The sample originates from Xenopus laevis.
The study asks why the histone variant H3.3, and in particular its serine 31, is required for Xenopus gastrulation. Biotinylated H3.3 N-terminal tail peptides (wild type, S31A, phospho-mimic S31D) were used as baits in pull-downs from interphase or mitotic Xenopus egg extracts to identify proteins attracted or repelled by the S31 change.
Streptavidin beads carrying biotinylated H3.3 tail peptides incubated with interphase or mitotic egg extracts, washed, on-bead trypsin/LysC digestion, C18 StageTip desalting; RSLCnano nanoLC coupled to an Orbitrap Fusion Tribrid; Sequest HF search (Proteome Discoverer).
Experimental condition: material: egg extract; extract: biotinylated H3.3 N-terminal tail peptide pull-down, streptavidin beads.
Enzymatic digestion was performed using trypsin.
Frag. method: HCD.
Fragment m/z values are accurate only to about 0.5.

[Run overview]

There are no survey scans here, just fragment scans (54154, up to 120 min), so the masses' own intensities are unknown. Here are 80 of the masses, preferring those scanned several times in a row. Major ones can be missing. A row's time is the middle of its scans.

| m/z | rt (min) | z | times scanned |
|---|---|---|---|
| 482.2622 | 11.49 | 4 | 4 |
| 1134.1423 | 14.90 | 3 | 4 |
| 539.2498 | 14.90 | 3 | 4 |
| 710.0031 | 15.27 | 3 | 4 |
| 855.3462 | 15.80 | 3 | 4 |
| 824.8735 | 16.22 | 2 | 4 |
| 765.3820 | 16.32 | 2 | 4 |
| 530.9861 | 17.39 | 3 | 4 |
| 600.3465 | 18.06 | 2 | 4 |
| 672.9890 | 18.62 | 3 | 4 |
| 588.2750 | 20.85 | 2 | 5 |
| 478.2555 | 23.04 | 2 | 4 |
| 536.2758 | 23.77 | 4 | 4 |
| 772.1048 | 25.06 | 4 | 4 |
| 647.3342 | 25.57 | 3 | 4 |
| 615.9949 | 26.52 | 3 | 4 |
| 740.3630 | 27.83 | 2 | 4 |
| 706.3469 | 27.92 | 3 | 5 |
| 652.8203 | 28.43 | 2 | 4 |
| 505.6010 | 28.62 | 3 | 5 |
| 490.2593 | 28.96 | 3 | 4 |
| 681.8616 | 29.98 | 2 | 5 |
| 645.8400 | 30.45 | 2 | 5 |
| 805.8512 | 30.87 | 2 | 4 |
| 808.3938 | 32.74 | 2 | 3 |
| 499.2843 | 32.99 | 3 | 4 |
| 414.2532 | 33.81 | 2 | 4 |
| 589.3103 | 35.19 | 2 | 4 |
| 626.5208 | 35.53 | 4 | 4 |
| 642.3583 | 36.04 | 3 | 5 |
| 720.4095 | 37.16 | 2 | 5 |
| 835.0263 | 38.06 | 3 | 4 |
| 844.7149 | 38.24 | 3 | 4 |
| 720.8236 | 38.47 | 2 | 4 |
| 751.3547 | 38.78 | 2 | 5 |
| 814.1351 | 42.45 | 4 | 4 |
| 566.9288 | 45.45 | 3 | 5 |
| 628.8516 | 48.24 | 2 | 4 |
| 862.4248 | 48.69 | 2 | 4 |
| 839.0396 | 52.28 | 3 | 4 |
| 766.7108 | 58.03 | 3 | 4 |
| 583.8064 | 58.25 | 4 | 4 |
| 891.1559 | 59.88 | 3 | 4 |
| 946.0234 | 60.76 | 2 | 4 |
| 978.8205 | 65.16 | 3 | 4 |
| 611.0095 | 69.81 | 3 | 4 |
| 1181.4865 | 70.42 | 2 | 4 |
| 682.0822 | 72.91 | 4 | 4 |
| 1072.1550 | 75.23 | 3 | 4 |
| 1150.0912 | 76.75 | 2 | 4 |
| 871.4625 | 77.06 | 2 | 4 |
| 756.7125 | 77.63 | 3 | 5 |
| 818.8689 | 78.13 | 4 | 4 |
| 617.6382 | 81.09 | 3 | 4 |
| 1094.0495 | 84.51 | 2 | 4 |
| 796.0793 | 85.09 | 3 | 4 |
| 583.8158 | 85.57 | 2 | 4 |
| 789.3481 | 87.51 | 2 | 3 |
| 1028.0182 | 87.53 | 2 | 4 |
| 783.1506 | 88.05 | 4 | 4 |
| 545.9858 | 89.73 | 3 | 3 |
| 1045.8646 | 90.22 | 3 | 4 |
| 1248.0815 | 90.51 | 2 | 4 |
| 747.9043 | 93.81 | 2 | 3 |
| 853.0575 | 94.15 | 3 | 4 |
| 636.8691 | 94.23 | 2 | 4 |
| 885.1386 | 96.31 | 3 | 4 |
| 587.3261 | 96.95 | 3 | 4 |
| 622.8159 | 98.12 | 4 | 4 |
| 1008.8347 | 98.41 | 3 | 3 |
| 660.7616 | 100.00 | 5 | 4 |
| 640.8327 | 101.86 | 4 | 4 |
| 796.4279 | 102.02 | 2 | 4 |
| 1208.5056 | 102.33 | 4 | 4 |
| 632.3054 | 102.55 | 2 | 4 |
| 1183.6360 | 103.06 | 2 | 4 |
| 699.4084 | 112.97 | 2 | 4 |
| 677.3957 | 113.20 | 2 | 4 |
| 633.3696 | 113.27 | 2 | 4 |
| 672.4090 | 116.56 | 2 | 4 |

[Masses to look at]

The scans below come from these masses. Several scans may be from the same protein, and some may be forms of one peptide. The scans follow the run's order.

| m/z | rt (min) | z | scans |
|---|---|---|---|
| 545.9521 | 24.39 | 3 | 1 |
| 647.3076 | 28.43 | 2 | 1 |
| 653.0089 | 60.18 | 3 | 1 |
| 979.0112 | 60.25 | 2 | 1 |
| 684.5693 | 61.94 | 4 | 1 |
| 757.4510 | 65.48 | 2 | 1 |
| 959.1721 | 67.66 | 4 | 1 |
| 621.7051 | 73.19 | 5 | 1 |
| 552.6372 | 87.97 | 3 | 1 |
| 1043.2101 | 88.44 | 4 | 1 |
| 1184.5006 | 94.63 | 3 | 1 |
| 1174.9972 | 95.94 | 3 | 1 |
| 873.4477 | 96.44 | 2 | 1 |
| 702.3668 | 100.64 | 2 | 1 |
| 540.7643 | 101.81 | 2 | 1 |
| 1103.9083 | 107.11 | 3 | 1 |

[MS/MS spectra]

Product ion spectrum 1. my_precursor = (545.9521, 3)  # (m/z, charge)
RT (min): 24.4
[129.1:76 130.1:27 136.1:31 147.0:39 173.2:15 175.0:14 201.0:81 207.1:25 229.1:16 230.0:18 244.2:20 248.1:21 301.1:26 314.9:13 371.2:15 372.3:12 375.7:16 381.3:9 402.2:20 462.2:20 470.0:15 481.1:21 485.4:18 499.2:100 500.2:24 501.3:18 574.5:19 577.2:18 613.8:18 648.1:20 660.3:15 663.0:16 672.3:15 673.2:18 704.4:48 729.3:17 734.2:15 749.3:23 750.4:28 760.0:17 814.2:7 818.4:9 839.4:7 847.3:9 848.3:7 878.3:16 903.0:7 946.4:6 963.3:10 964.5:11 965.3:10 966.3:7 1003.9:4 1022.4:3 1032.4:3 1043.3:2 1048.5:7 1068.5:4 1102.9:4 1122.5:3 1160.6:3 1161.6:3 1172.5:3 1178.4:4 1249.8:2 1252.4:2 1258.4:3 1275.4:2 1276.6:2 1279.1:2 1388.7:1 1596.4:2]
Marked peaks: 147.0 = y1, 248.1 = y2, 462.2 = y4, 577.2 = y5, 749.3 = y7, 375.7 = y7(2+), 878.3 = y8, 704.4 = y13(2+), 470.0 = y13(3+), 229.1 = b2, 301.1 = b5(2+), 1275.4 = b12, 1388.7 = b13, 129.1 = y1-18, 230.0 = y2-18, 201.0 = a2
Peptide call: DIKDKASETADTITK
Certainty: 99%

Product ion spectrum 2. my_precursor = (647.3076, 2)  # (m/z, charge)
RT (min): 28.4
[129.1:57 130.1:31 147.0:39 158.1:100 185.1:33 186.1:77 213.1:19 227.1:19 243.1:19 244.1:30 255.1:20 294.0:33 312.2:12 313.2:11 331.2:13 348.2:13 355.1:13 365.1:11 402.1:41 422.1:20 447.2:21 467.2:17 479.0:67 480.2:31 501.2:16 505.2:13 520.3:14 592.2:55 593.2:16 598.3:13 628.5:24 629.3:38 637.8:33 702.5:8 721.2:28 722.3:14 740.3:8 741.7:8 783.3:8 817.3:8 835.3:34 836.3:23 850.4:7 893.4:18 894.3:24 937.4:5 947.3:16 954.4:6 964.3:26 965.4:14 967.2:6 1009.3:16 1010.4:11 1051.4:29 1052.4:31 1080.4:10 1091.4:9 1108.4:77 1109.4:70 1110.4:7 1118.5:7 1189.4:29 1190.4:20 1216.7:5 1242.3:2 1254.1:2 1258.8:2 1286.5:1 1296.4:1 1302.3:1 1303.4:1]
Marked peaks: 147.0 = y1, 294.0 = y2, 365.1 = y3, 422.1 = y4, 479.0 = y5, 592.2 = y6, 721.2 = y7, 835.3 = y8, 964.3 = y9, 1051.4 = y10, 1108.4 = y11, 186.1 = b2, 243.1 = b3, 817.3 = y8-18, 947.3 = y9-17, 1091.4 = y11-17, 158.1 = a2, 593.2 = y6 iso1, 722.3 = y7 iso1, 836.3 = y8 iso1, 965.4 = y9 iso1
Peptide call: NAGSENEIGGAFK
Certainty: 99%

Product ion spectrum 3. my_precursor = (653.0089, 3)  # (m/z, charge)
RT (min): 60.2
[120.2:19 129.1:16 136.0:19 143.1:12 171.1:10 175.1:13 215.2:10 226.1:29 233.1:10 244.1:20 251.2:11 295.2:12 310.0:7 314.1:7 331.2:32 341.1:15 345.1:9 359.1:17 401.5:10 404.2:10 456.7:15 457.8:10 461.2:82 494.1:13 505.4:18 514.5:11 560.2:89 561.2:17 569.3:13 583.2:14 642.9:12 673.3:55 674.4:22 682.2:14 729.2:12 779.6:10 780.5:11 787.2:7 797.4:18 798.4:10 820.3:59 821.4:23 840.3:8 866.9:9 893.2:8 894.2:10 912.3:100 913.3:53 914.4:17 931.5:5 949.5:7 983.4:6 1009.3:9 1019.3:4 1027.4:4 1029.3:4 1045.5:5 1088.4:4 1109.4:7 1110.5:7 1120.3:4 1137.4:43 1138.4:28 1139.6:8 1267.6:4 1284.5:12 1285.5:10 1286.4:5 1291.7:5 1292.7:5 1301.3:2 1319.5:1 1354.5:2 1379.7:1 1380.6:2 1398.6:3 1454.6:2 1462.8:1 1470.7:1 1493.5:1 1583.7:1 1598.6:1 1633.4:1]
Marked peaks: 175.1 = y1, 404.2 = y4, 461.2 = y5, 560.2 = y6, 673.3 = y7, 820.3 = y8, 1045.5 = y10, 341.1 = b3, 171.1 = b3(2+), 583.2 = b5, 682.2 = b6, 912.3 = b8, 456.7 = b8(2+), 1009.3 = b9, 505.4 = b9(2+), 1137.4 = b10, 569.3 = b10(2+), 1284.5 = b11, 642.9 = b11(2+), 1027.4 = y10-18, 1120.3 = b10-17, 1267.6 = b11-17, 1380.6 = b12-17, 129.1 = a1, 226.1 = a2, 1109.4 = a10, 561.2 = y6 iso1, 674.4 = y7 iso1, 821.4 = y8 iso1, 913.3 = b8 iso1, 1138.4 = b10 iso1, 1285.5 = b11 iso1
Peptide call: RPSEIVDDPQFIVGGATR
Certainty: 99%

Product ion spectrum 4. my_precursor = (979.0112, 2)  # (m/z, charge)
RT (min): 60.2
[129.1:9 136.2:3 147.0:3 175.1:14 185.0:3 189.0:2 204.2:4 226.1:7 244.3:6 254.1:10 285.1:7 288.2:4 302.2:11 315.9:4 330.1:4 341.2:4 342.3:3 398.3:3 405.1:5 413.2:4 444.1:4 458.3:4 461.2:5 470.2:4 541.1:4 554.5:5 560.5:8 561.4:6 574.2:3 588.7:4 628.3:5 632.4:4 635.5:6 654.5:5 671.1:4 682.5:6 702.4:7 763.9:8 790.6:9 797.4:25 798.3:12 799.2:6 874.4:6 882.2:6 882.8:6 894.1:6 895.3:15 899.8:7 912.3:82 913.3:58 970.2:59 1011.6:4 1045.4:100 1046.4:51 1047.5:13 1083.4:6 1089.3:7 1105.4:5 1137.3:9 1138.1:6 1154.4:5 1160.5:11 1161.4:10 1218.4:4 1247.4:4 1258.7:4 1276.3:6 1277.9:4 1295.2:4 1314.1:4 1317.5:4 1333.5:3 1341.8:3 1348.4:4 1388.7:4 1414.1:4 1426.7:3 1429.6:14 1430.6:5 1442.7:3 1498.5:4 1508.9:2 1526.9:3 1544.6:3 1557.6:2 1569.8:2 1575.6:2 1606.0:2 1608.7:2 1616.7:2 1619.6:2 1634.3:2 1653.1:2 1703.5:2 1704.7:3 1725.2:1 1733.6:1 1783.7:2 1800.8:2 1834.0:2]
The same neutral mass as scan 3, in a different charge state and at about the same time. Recurring here: scan 3's b3, b8, b10, y1, y5 and y10.
Marked peaks: 175.1 = y1, 461.2 = y5, 1045.4 = y10, 1160.5 = y11, 1800.8 = y17, 254.1 = b2, 341.2 = b3, 470.2 = b4, 797.4 = b7, 912.3 = b8, 1137.3 = b10, 330.1 = y3-17, 444.1 = y5-17, 895.3 = b8-17, 129.1 = a1, 226.1 = a2, 654.5 = a6, 970.2 = p-18(2+), 798.3 = b7 iso1, 913.3 = b8 iso1, 1046.4 = y10 iso1, 1138.1 = b10 iso1
Peptide call: RPSEIVDDPQFIVGGATR
Certainty: 99%

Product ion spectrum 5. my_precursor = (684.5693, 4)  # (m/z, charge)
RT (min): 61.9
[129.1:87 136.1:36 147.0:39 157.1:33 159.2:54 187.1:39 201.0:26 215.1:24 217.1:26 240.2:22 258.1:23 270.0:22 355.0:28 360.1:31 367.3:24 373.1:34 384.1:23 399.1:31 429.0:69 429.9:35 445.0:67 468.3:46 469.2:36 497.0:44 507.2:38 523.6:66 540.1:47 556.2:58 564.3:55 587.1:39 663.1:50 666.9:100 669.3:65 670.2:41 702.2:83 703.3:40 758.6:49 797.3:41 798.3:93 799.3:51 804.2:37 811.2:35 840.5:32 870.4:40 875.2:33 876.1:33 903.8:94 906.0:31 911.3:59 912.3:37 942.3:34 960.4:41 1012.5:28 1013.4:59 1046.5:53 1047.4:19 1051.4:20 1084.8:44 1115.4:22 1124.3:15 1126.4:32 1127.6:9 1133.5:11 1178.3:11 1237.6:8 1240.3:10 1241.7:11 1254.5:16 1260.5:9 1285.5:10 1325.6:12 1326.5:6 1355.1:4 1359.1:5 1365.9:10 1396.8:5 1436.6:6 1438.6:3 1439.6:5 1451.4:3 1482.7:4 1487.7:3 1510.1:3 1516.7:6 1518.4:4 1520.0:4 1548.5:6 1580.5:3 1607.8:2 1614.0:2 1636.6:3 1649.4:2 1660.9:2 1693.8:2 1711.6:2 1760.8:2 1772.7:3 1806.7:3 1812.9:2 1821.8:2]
Marked peaks: no assignments
Peptide call: none found

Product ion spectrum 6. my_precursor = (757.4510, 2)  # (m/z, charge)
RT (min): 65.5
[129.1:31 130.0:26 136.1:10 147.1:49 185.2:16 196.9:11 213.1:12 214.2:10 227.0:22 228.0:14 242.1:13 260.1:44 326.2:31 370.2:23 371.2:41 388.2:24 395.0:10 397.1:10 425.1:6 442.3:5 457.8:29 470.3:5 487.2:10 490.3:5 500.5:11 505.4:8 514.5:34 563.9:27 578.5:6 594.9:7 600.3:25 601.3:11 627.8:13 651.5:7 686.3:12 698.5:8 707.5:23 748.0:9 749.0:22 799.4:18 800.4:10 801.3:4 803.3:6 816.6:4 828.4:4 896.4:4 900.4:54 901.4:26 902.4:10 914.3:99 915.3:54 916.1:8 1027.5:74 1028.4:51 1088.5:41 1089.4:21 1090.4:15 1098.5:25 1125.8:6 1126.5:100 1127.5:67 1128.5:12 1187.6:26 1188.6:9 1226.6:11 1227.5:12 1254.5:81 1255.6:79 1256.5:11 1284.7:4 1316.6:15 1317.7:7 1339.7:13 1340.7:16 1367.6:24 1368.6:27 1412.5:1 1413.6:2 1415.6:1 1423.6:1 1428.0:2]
Marked peaks: 147.1 = y1, 260.1 = y2, 914.3 = y8, 457.8 = y8(2+), 1027.5 = y9, 1284.7 = y11, 600.3 = b5, 1254.5 = b11, 627.8 = b11(2+), 1367.6 = b12, 129.1 = y1-18, 242.1 = y2-18, 896.4 = y8-18, 213.1 = b2-17, 1226.6 = a11, 1339.7 = a12, 487.2 = b4 or y4, 514.5 = y9(2+) or b9(2+), 601.3 = b5 iso1, 915.3 = y8 iso1, 1028.4 = y9 iso1, 1255.6 = b11 iso1
Peptide call: TQKELLEKGNIIK
Certainty: 98%

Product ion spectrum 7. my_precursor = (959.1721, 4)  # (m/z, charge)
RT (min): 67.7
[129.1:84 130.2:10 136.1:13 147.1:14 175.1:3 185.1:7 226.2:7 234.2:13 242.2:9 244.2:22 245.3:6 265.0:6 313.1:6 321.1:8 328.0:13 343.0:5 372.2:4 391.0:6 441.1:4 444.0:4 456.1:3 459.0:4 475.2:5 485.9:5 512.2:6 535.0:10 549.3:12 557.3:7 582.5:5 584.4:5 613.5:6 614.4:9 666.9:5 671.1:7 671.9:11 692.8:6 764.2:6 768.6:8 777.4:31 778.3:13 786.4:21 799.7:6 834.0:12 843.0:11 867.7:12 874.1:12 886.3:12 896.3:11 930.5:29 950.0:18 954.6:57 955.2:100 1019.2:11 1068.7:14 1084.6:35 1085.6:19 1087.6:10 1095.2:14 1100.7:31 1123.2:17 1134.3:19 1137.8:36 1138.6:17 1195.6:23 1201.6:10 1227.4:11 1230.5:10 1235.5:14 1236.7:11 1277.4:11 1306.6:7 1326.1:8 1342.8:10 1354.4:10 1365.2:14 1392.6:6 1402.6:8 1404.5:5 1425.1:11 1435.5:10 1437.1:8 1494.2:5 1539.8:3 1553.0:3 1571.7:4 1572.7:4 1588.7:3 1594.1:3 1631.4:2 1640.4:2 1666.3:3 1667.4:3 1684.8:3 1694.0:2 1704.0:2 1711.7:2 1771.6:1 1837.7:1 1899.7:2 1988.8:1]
Marked peaks: no assignments
Peptide call: unassigned

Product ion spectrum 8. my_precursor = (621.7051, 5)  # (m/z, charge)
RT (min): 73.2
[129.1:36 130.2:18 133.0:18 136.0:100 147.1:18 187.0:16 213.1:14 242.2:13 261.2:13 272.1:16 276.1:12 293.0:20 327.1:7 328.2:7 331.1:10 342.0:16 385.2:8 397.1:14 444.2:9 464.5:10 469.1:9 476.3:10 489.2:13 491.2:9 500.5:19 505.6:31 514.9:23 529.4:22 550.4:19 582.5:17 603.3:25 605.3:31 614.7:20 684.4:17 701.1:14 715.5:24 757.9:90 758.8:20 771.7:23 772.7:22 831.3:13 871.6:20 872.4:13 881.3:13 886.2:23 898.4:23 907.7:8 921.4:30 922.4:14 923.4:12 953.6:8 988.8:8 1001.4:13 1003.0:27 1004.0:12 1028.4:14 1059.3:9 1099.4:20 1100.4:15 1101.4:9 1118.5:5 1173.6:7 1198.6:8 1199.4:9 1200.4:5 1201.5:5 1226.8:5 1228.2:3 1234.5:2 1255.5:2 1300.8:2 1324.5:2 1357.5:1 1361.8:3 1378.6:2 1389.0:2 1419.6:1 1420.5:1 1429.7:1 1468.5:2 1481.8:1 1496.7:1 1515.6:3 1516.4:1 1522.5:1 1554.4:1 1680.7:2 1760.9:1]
Marked peaks: 147.1 = y1, 397.1 = y3, 898.4 = y8, 1173.6 = y10, 757.9 = y13(2+), 953.6 = y16(2+), 1003.0 = y17(2+), 881.3 = b9, 1028.4 = b10, 514.9 = b10(2+), 1099.4 = b11, 550.4 = b11(2+), 1198.6 = b12, 1361.8 = b13, 242.2 = y2-18, 129.1 = b2 or y1-18, 136.0 = imm Y, 1100.4 = b11 iso1
Peptide call: AGQDTHTIGFAVYEVPDEFKGCQNVHLK picked at isotope +1
Certainty: 90%

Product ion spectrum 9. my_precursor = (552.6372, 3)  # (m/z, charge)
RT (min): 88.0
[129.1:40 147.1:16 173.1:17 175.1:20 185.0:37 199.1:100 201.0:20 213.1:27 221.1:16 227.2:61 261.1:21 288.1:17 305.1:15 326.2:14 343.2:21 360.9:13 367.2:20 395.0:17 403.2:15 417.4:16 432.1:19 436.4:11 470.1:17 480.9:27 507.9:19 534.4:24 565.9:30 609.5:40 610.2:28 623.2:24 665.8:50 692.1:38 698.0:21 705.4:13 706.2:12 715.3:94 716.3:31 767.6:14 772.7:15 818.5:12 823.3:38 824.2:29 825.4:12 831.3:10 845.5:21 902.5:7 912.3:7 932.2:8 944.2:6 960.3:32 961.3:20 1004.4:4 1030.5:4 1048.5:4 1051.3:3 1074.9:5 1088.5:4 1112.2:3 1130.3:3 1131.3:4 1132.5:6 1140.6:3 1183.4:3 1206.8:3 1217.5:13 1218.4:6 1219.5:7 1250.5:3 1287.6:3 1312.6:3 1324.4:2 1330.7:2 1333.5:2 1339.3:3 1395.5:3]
Marked peaks: 175.1 = y1, 432.1 = y4, 692.1 = y6, 823.3 = y7, 960.3 = y8, 480.9 = y8(2+), 1130.3 = y10, 565.9 = y10(2+), 1217.5 = y11, 609.5 = y11(2+), 1330.7 = y12, 665.8 = y12(2+), 715.3 = y13(2+), 227.2 = b2, 326.2 = b3, 417.4 = b8(2+), 698.0 = b13(2+), 403.2 = y7-18(2+), 1312.6 = y12-18, 199.1 = a2, 961.3 = y8 iso1, 1218.4 = y11 iso1
Peptide call: LLVLSGLHMMEGLSR
Certainty: 99%

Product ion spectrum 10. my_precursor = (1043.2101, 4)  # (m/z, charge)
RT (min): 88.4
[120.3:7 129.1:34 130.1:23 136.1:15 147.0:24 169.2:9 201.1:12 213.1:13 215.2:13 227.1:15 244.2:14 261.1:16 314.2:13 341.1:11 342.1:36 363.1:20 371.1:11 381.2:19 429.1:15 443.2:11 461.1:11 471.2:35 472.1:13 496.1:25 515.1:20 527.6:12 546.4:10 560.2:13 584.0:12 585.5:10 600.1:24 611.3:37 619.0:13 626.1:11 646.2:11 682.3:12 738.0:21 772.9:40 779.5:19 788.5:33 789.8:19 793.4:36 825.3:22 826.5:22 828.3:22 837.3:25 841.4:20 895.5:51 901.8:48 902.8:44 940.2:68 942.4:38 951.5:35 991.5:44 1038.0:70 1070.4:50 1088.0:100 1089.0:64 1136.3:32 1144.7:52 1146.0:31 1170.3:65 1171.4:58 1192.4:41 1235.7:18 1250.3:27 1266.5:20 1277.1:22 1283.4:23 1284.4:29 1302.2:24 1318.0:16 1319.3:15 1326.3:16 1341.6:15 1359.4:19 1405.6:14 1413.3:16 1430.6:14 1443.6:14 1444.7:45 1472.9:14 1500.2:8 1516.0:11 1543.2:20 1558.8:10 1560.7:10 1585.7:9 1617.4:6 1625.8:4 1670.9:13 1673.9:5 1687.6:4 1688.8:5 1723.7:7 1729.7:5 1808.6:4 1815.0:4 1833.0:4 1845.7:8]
Marked peaks: 147.0 = y1, 381.2 = y3, 496.1 = y4, 611.3 = y5, 825.3 = y7, 940.2 = y8, 1170.3 = y10, 1283.4 = y11, 261.1 = b2, 772.9 = b13(2+), 1673.9 = b14, 837.3 = b14(2+), 901.8 = b15(2+), 951.5 = b16(2+), 1088.0 = b19(2+), 1144.7 = b20(2+), 1250.3 = b22(2+), 129.1 = y1-18, 363.1 = y3-18, 1266.5 = y11-17, 120.3 = imm F, 1171.4 = y10 iso1
Peptide call: IFTEKHSDTQELDEEVSADLPDEEELTEDDVDDSFK
Certainty: 90%

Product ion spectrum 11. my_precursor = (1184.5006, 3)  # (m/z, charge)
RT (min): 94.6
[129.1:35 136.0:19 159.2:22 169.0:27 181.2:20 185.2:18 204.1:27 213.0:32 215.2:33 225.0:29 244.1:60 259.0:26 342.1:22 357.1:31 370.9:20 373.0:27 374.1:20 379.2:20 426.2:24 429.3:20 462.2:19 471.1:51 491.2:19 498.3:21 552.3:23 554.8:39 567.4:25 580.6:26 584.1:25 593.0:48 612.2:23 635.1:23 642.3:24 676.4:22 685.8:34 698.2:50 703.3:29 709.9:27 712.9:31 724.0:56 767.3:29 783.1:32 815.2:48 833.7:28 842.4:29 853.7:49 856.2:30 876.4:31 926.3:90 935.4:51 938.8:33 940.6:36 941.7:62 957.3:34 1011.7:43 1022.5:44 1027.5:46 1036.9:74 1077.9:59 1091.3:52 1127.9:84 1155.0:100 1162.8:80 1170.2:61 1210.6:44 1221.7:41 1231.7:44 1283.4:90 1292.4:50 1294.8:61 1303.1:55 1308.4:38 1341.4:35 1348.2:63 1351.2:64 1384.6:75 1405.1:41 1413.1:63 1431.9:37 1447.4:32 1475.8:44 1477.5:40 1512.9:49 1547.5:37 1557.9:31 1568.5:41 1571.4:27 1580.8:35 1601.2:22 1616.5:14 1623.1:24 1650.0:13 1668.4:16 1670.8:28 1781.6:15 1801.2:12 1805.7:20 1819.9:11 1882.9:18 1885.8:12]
Marked peaks: 1170.2 = y10, 1670.8 = y14, 1091.3 = y19(2+), 225.0 = b2, 698.2 = b6, 926.3 = b8, 685.8 = b12(2+), 642.3 = b11(2+) or y11(2+), 941.7 = y16(2+) or b17(2+), 1283.4 = y11 or b11
Peptide call: HSDTQELDEEVSADLPDEEELTEDDVDDSFK
Certainty: 90%

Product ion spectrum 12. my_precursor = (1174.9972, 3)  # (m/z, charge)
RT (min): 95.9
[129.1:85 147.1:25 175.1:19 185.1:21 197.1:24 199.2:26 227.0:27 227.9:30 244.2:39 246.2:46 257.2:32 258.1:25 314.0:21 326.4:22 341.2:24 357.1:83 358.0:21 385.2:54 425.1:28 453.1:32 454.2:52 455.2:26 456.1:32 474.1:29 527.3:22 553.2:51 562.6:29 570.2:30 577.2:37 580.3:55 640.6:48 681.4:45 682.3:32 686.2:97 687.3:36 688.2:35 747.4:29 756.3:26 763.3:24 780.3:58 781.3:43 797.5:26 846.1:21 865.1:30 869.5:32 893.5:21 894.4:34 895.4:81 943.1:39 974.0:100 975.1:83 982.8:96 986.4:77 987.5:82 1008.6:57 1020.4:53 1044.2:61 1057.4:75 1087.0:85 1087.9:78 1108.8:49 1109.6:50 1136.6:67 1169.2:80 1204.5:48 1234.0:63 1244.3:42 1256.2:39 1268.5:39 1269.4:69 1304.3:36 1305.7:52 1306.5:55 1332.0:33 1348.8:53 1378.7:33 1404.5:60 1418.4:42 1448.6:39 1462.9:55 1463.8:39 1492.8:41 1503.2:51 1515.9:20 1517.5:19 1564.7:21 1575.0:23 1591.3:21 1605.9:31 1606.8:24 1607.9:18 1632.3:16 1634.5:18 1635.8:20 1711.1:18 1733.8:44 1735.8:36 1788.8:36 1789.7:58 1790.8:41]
Marked peaks: 147.1 = y1, 246.2 = y2, 577.2 = y5, 986.4 = y9, 1057.4 = y10, 1204.5 = y11, 1305.7 = y12, 1404.5 = y13, 1634.5 = y15, 1788.8 = y17, 895.4 = y17(2+), 763.3 = y22(3+), 1462.9 = y28(2+), 1008.6 = y29(3+), 1591.3 = y31(2+), 341.2 = b4, 1492.8 = b16, 1605.9 = b17, 1733.8 = b18, 1109.6 = b23(2+), 1268.5 = b26(2+), 227.9 = b3 or y2-18, 846.1 = b26(3+) or y16(2+), 1606.8 = b17 iso1
Peptide call: IGGIGTVPVGRVETGVIKPGMVVTFAPVNVTTEVK picked at isotope +1
Certainty: 45%
Could also be: IGGIGTVPVGRVETGVLKPGMVVTFAPVNVTTEVK picked at isotope +1 (45%)
Mass alone cannot separate the I and L versions.

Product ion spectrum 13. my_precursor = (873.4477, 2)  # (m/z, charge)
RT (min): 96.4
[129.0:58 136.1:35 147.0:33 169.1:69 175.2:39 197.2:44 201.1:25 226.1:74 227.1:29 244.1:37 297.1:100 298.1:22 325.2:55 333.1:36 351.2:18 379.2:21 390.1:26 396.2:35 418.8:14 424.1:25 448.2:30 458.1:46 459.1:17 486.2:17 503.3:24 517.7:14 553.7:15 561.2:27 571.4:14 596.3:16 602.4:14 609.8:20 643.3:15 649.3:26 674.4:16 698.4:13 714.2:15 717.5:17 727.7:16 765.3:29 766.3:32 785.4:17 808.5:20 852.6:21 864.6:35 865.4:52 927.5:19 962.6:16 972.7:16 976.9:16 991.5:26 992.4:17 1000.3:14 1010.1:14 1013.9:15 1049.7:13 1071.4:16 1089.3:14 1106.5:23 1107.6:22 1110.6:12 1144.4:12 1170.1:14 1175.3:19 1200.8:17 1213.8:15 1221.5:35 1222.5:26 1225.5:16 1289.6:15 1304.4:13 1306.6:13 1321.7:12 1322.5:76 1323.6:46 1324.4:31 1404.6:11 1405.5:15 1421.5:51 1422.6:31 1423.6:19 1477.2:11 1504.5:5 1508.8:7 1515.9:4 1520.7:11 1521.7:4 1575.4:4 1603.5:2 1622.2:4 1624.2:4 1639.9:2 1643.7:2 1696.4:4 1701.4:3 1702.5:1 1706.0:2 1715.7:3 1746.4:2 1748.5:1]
Marked peaks: 147.0 = y1, 333.1 = y2, 448.2 = y3, 561.2 = y4, 674.4 = y5, 1106.5 = y9, 553.7 = y9(2+), 1221.5 = y10, 1322.5 = y11, 1421.5 = y12, 1520.7 = y13, 129.0 = b2, 226.1 = b3, 325.2 = b4, 424.1 = b5, 1404.6 = y12-17, 297.1 = a4, 396.2 = a5, 864.6 = p-18(2+), 865.4 = p-17(2+), 1222.5 = y10 iso1, 1323.6 = y11 iso1, 1422.6 = y12 iso1, 1521.7 = y13 iso1
Peptide call: AGPVVTDNGNFLLDWK
Certainty: 99%

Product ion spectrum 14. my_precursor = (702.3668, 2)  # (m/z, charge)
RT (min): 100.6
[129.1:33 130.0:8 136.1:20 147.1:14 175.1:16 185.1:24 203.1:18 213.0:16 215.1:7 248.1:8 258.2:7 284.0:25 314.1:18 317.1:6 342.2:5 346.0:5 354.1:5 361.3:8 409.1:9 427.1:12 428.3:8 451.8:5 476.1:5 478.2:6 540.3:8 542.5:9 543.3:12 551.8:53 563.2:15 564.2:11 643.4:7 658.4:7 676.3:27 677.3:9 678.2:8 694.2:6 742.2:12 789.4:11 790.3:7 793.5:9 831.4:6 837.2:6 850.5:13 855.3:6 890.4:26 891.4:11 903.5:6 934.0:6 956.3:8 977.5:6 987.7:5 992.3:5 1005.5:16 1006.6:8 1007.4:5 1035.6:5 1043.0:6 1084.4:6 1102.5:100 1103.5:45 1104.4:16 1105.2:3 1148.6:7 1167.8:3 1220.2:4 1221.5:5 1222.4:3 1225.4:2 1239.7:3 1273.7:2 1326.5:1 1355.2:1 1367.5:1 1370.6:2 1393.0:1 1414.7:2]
Marked peaks: 147.1 = y1, 248.1 = y2, 361.3 = y3, 476.1 = y4, 563.2 = y5, 676.3 = y6, 789.4 = y7, 890.4 = y8, 1005.5 = y9, 1102.5 = y10, 551.8 = y10(2+), 203.1 = b2, 129.1 = y1-18, 658.4 = y6-18, 1084.4 = y10-18, 185.1 = b2-18, 284.0 = b3-18, 175.1 = a2, 677.3 = y6 iso1, 891.4 = y8 iso1, 1006.6 = y9 iso1, 1103.5 = y10 iso1
Peptide call: DSVPDTLLSDLTK
Certainty: 99%

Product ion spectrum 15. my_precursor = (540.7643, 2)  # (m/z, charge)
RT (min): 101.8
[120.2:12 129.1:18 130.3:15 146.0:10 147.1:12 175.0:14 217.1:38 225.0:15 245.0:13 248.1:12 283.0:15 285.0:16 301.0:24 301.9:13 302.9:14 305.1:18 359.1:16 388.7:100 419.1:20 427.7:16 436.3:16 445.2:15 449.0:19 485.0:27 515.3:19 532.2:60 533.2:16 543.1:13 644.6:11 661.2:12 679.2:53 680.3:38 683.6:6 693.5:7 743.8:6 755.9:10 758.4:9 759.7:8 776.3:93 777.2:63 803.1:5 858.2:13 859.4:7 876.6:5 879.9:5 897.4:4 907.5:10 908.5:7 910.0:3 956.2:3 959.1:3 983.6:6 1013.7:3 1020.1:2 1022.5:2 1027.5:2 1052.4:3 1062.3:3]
Marked peaks: 147.1 = y1, 532.2 = y6, 679.2 = y7, 388.7 = y8(2+), 907.5 = y9, 129.1 = y1-18, 217.1 = y2-17, 515.3 = y6-17, 661.2 = y7-18, 146.0 = a1, 305.1 = y3 or b2, 758.4 = y8-18 or b7-18, 776.3 = y8 or b7, 533.2 = y6 iso1, 908.5 = y9 iso1
Peptide call: [+42.0106]-MMPFGGIASK
Certainty: 99%

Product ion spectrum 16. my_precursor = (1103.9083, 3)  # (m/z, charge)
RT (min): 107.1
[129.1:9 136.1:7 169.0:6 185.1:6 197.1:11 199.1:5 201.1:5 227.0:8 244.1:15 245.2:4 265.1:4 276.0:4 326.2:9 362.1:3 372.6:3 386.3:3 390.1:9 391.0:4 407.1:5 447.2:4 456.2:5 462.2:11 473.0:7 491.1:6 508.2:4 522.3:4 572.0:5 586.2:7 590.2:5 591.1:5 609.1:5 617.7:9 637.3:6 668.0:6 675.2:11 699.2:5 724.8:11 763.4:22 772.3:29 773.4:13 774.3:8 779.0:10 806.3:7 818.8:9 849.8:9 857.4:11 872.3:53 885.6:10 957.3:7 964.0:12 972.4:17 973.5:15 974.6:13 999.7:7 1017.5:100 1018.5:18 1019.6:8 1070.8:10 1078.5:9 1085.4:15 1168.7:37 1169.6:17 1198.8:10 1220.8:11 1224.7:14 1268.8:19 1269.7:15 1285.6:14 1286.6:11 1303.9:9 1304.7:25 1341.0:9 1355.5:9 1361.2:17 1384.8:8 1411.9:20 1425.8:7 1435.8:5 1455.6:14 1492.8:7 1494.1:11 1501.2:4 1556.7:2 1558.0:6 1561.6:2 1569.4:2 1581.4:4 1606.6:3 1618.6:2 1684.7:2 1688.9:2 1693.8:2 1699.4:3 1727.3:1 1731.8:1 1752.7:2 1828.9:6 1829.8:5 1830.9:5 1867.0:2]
Marked peaks: 462.2 = y4, 675.2 = y6, 772.3 = y7, 885.6 = y8, 972.4 = y9, 1085.4 = y10, 1285.6 = y12, 1384.8 = y13, 1731.8 = y16, 1828.9 = y17, 1168.7 = y22(2+), 1268.8 = y24(2+), 1303.9 = y25(2+), 1361.2 = y26(2+), 1492.8 = y28(2+), 1070.8 = y30(3+), 197.1 = b2, 326.2 = b3, 590.2 = b5, 857.4 = y16-18(2+), 169.0 = a2, 136.1 = imm Y, 773.4 = y7 iso1, 1286.6 = y12 iso1, 1829.8 = y17 iso1
Peptide call: VPEYTIAAEPSEGHPSFLVAEISLPNVTSVR
Certainty: 99%

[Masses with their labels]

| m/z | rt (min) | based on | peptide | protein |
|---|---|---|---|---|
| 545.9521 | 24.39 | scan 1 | DIKDKASETADTITK | reep5.L |
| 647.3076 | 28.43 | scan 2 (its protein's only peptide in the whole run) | NAGSENEIGGAFK | nup50.S (rests on one peptide) |
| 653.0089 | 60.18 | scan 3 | RPSEIVDDPQFIVGGATR | capn11.L |
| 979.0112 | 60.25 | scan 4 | RPSEIVDDPQFIVGGATR | capn11.L |
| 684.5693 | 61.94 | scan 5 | unassigned | - |
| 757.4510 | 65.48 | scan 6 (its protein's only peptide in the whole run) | TQKELLEKGNIIK | bcar1.L (rests on one peptide) |
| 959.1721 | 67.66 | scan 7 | unassigned | - |
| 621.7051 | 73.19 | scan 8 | AGQDTHTIGFAVYEVPDEFKGCQNVHLK picked at isotope +1 | capn11.L |
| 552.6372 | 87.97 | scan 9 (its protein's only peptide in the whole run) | LLVLSGLHMMEGLSR | adpgkl.L (rests on one peptide) |
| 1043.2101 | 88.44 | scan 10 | IFTEKHSDTQELDEEVSADLPDEEELTEDDVDDSFK | capn11.L |
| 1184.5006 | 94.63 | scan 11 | HSDTQELDEEVSADLPDEEELTEDDVDDSFK | capn11.L |
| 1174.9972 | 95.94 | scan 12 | IGGIGTVPVGRVETGVIKPGMVVTFAPVNVTTEVK picked at isotope +1 (I or L uncertain) | eef1as |
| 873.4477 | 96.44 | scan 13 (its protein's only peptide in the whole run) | AGPVVTDNGNFLLDWK | Ribose-5-phosphate isomerase (A0A974I2S1) (rests on one peptide) |
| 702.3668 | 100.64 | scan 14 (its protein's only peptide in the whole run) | DSVPDTLLSDLTK | mif (rests on one peptide) |
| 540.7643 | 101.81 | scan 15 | [+42.0106]-MMPFGGIASK | capn11.L |
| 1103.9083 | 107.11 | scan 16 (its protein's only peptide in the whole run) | VPEYTIAAEPSEGHPSFLVAEISLPNVTSVR | pih1d1 (rests on one peptide) |

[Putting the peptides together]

- Scans 3, 4, 8, 10, 11 and 15: 5 peptides of Calpain-1 catalytic subunit (capn11.L, Q6PAF2). These scans cover residues 1-10, 80-97, 425-452 and 504-539 of its 704 residues.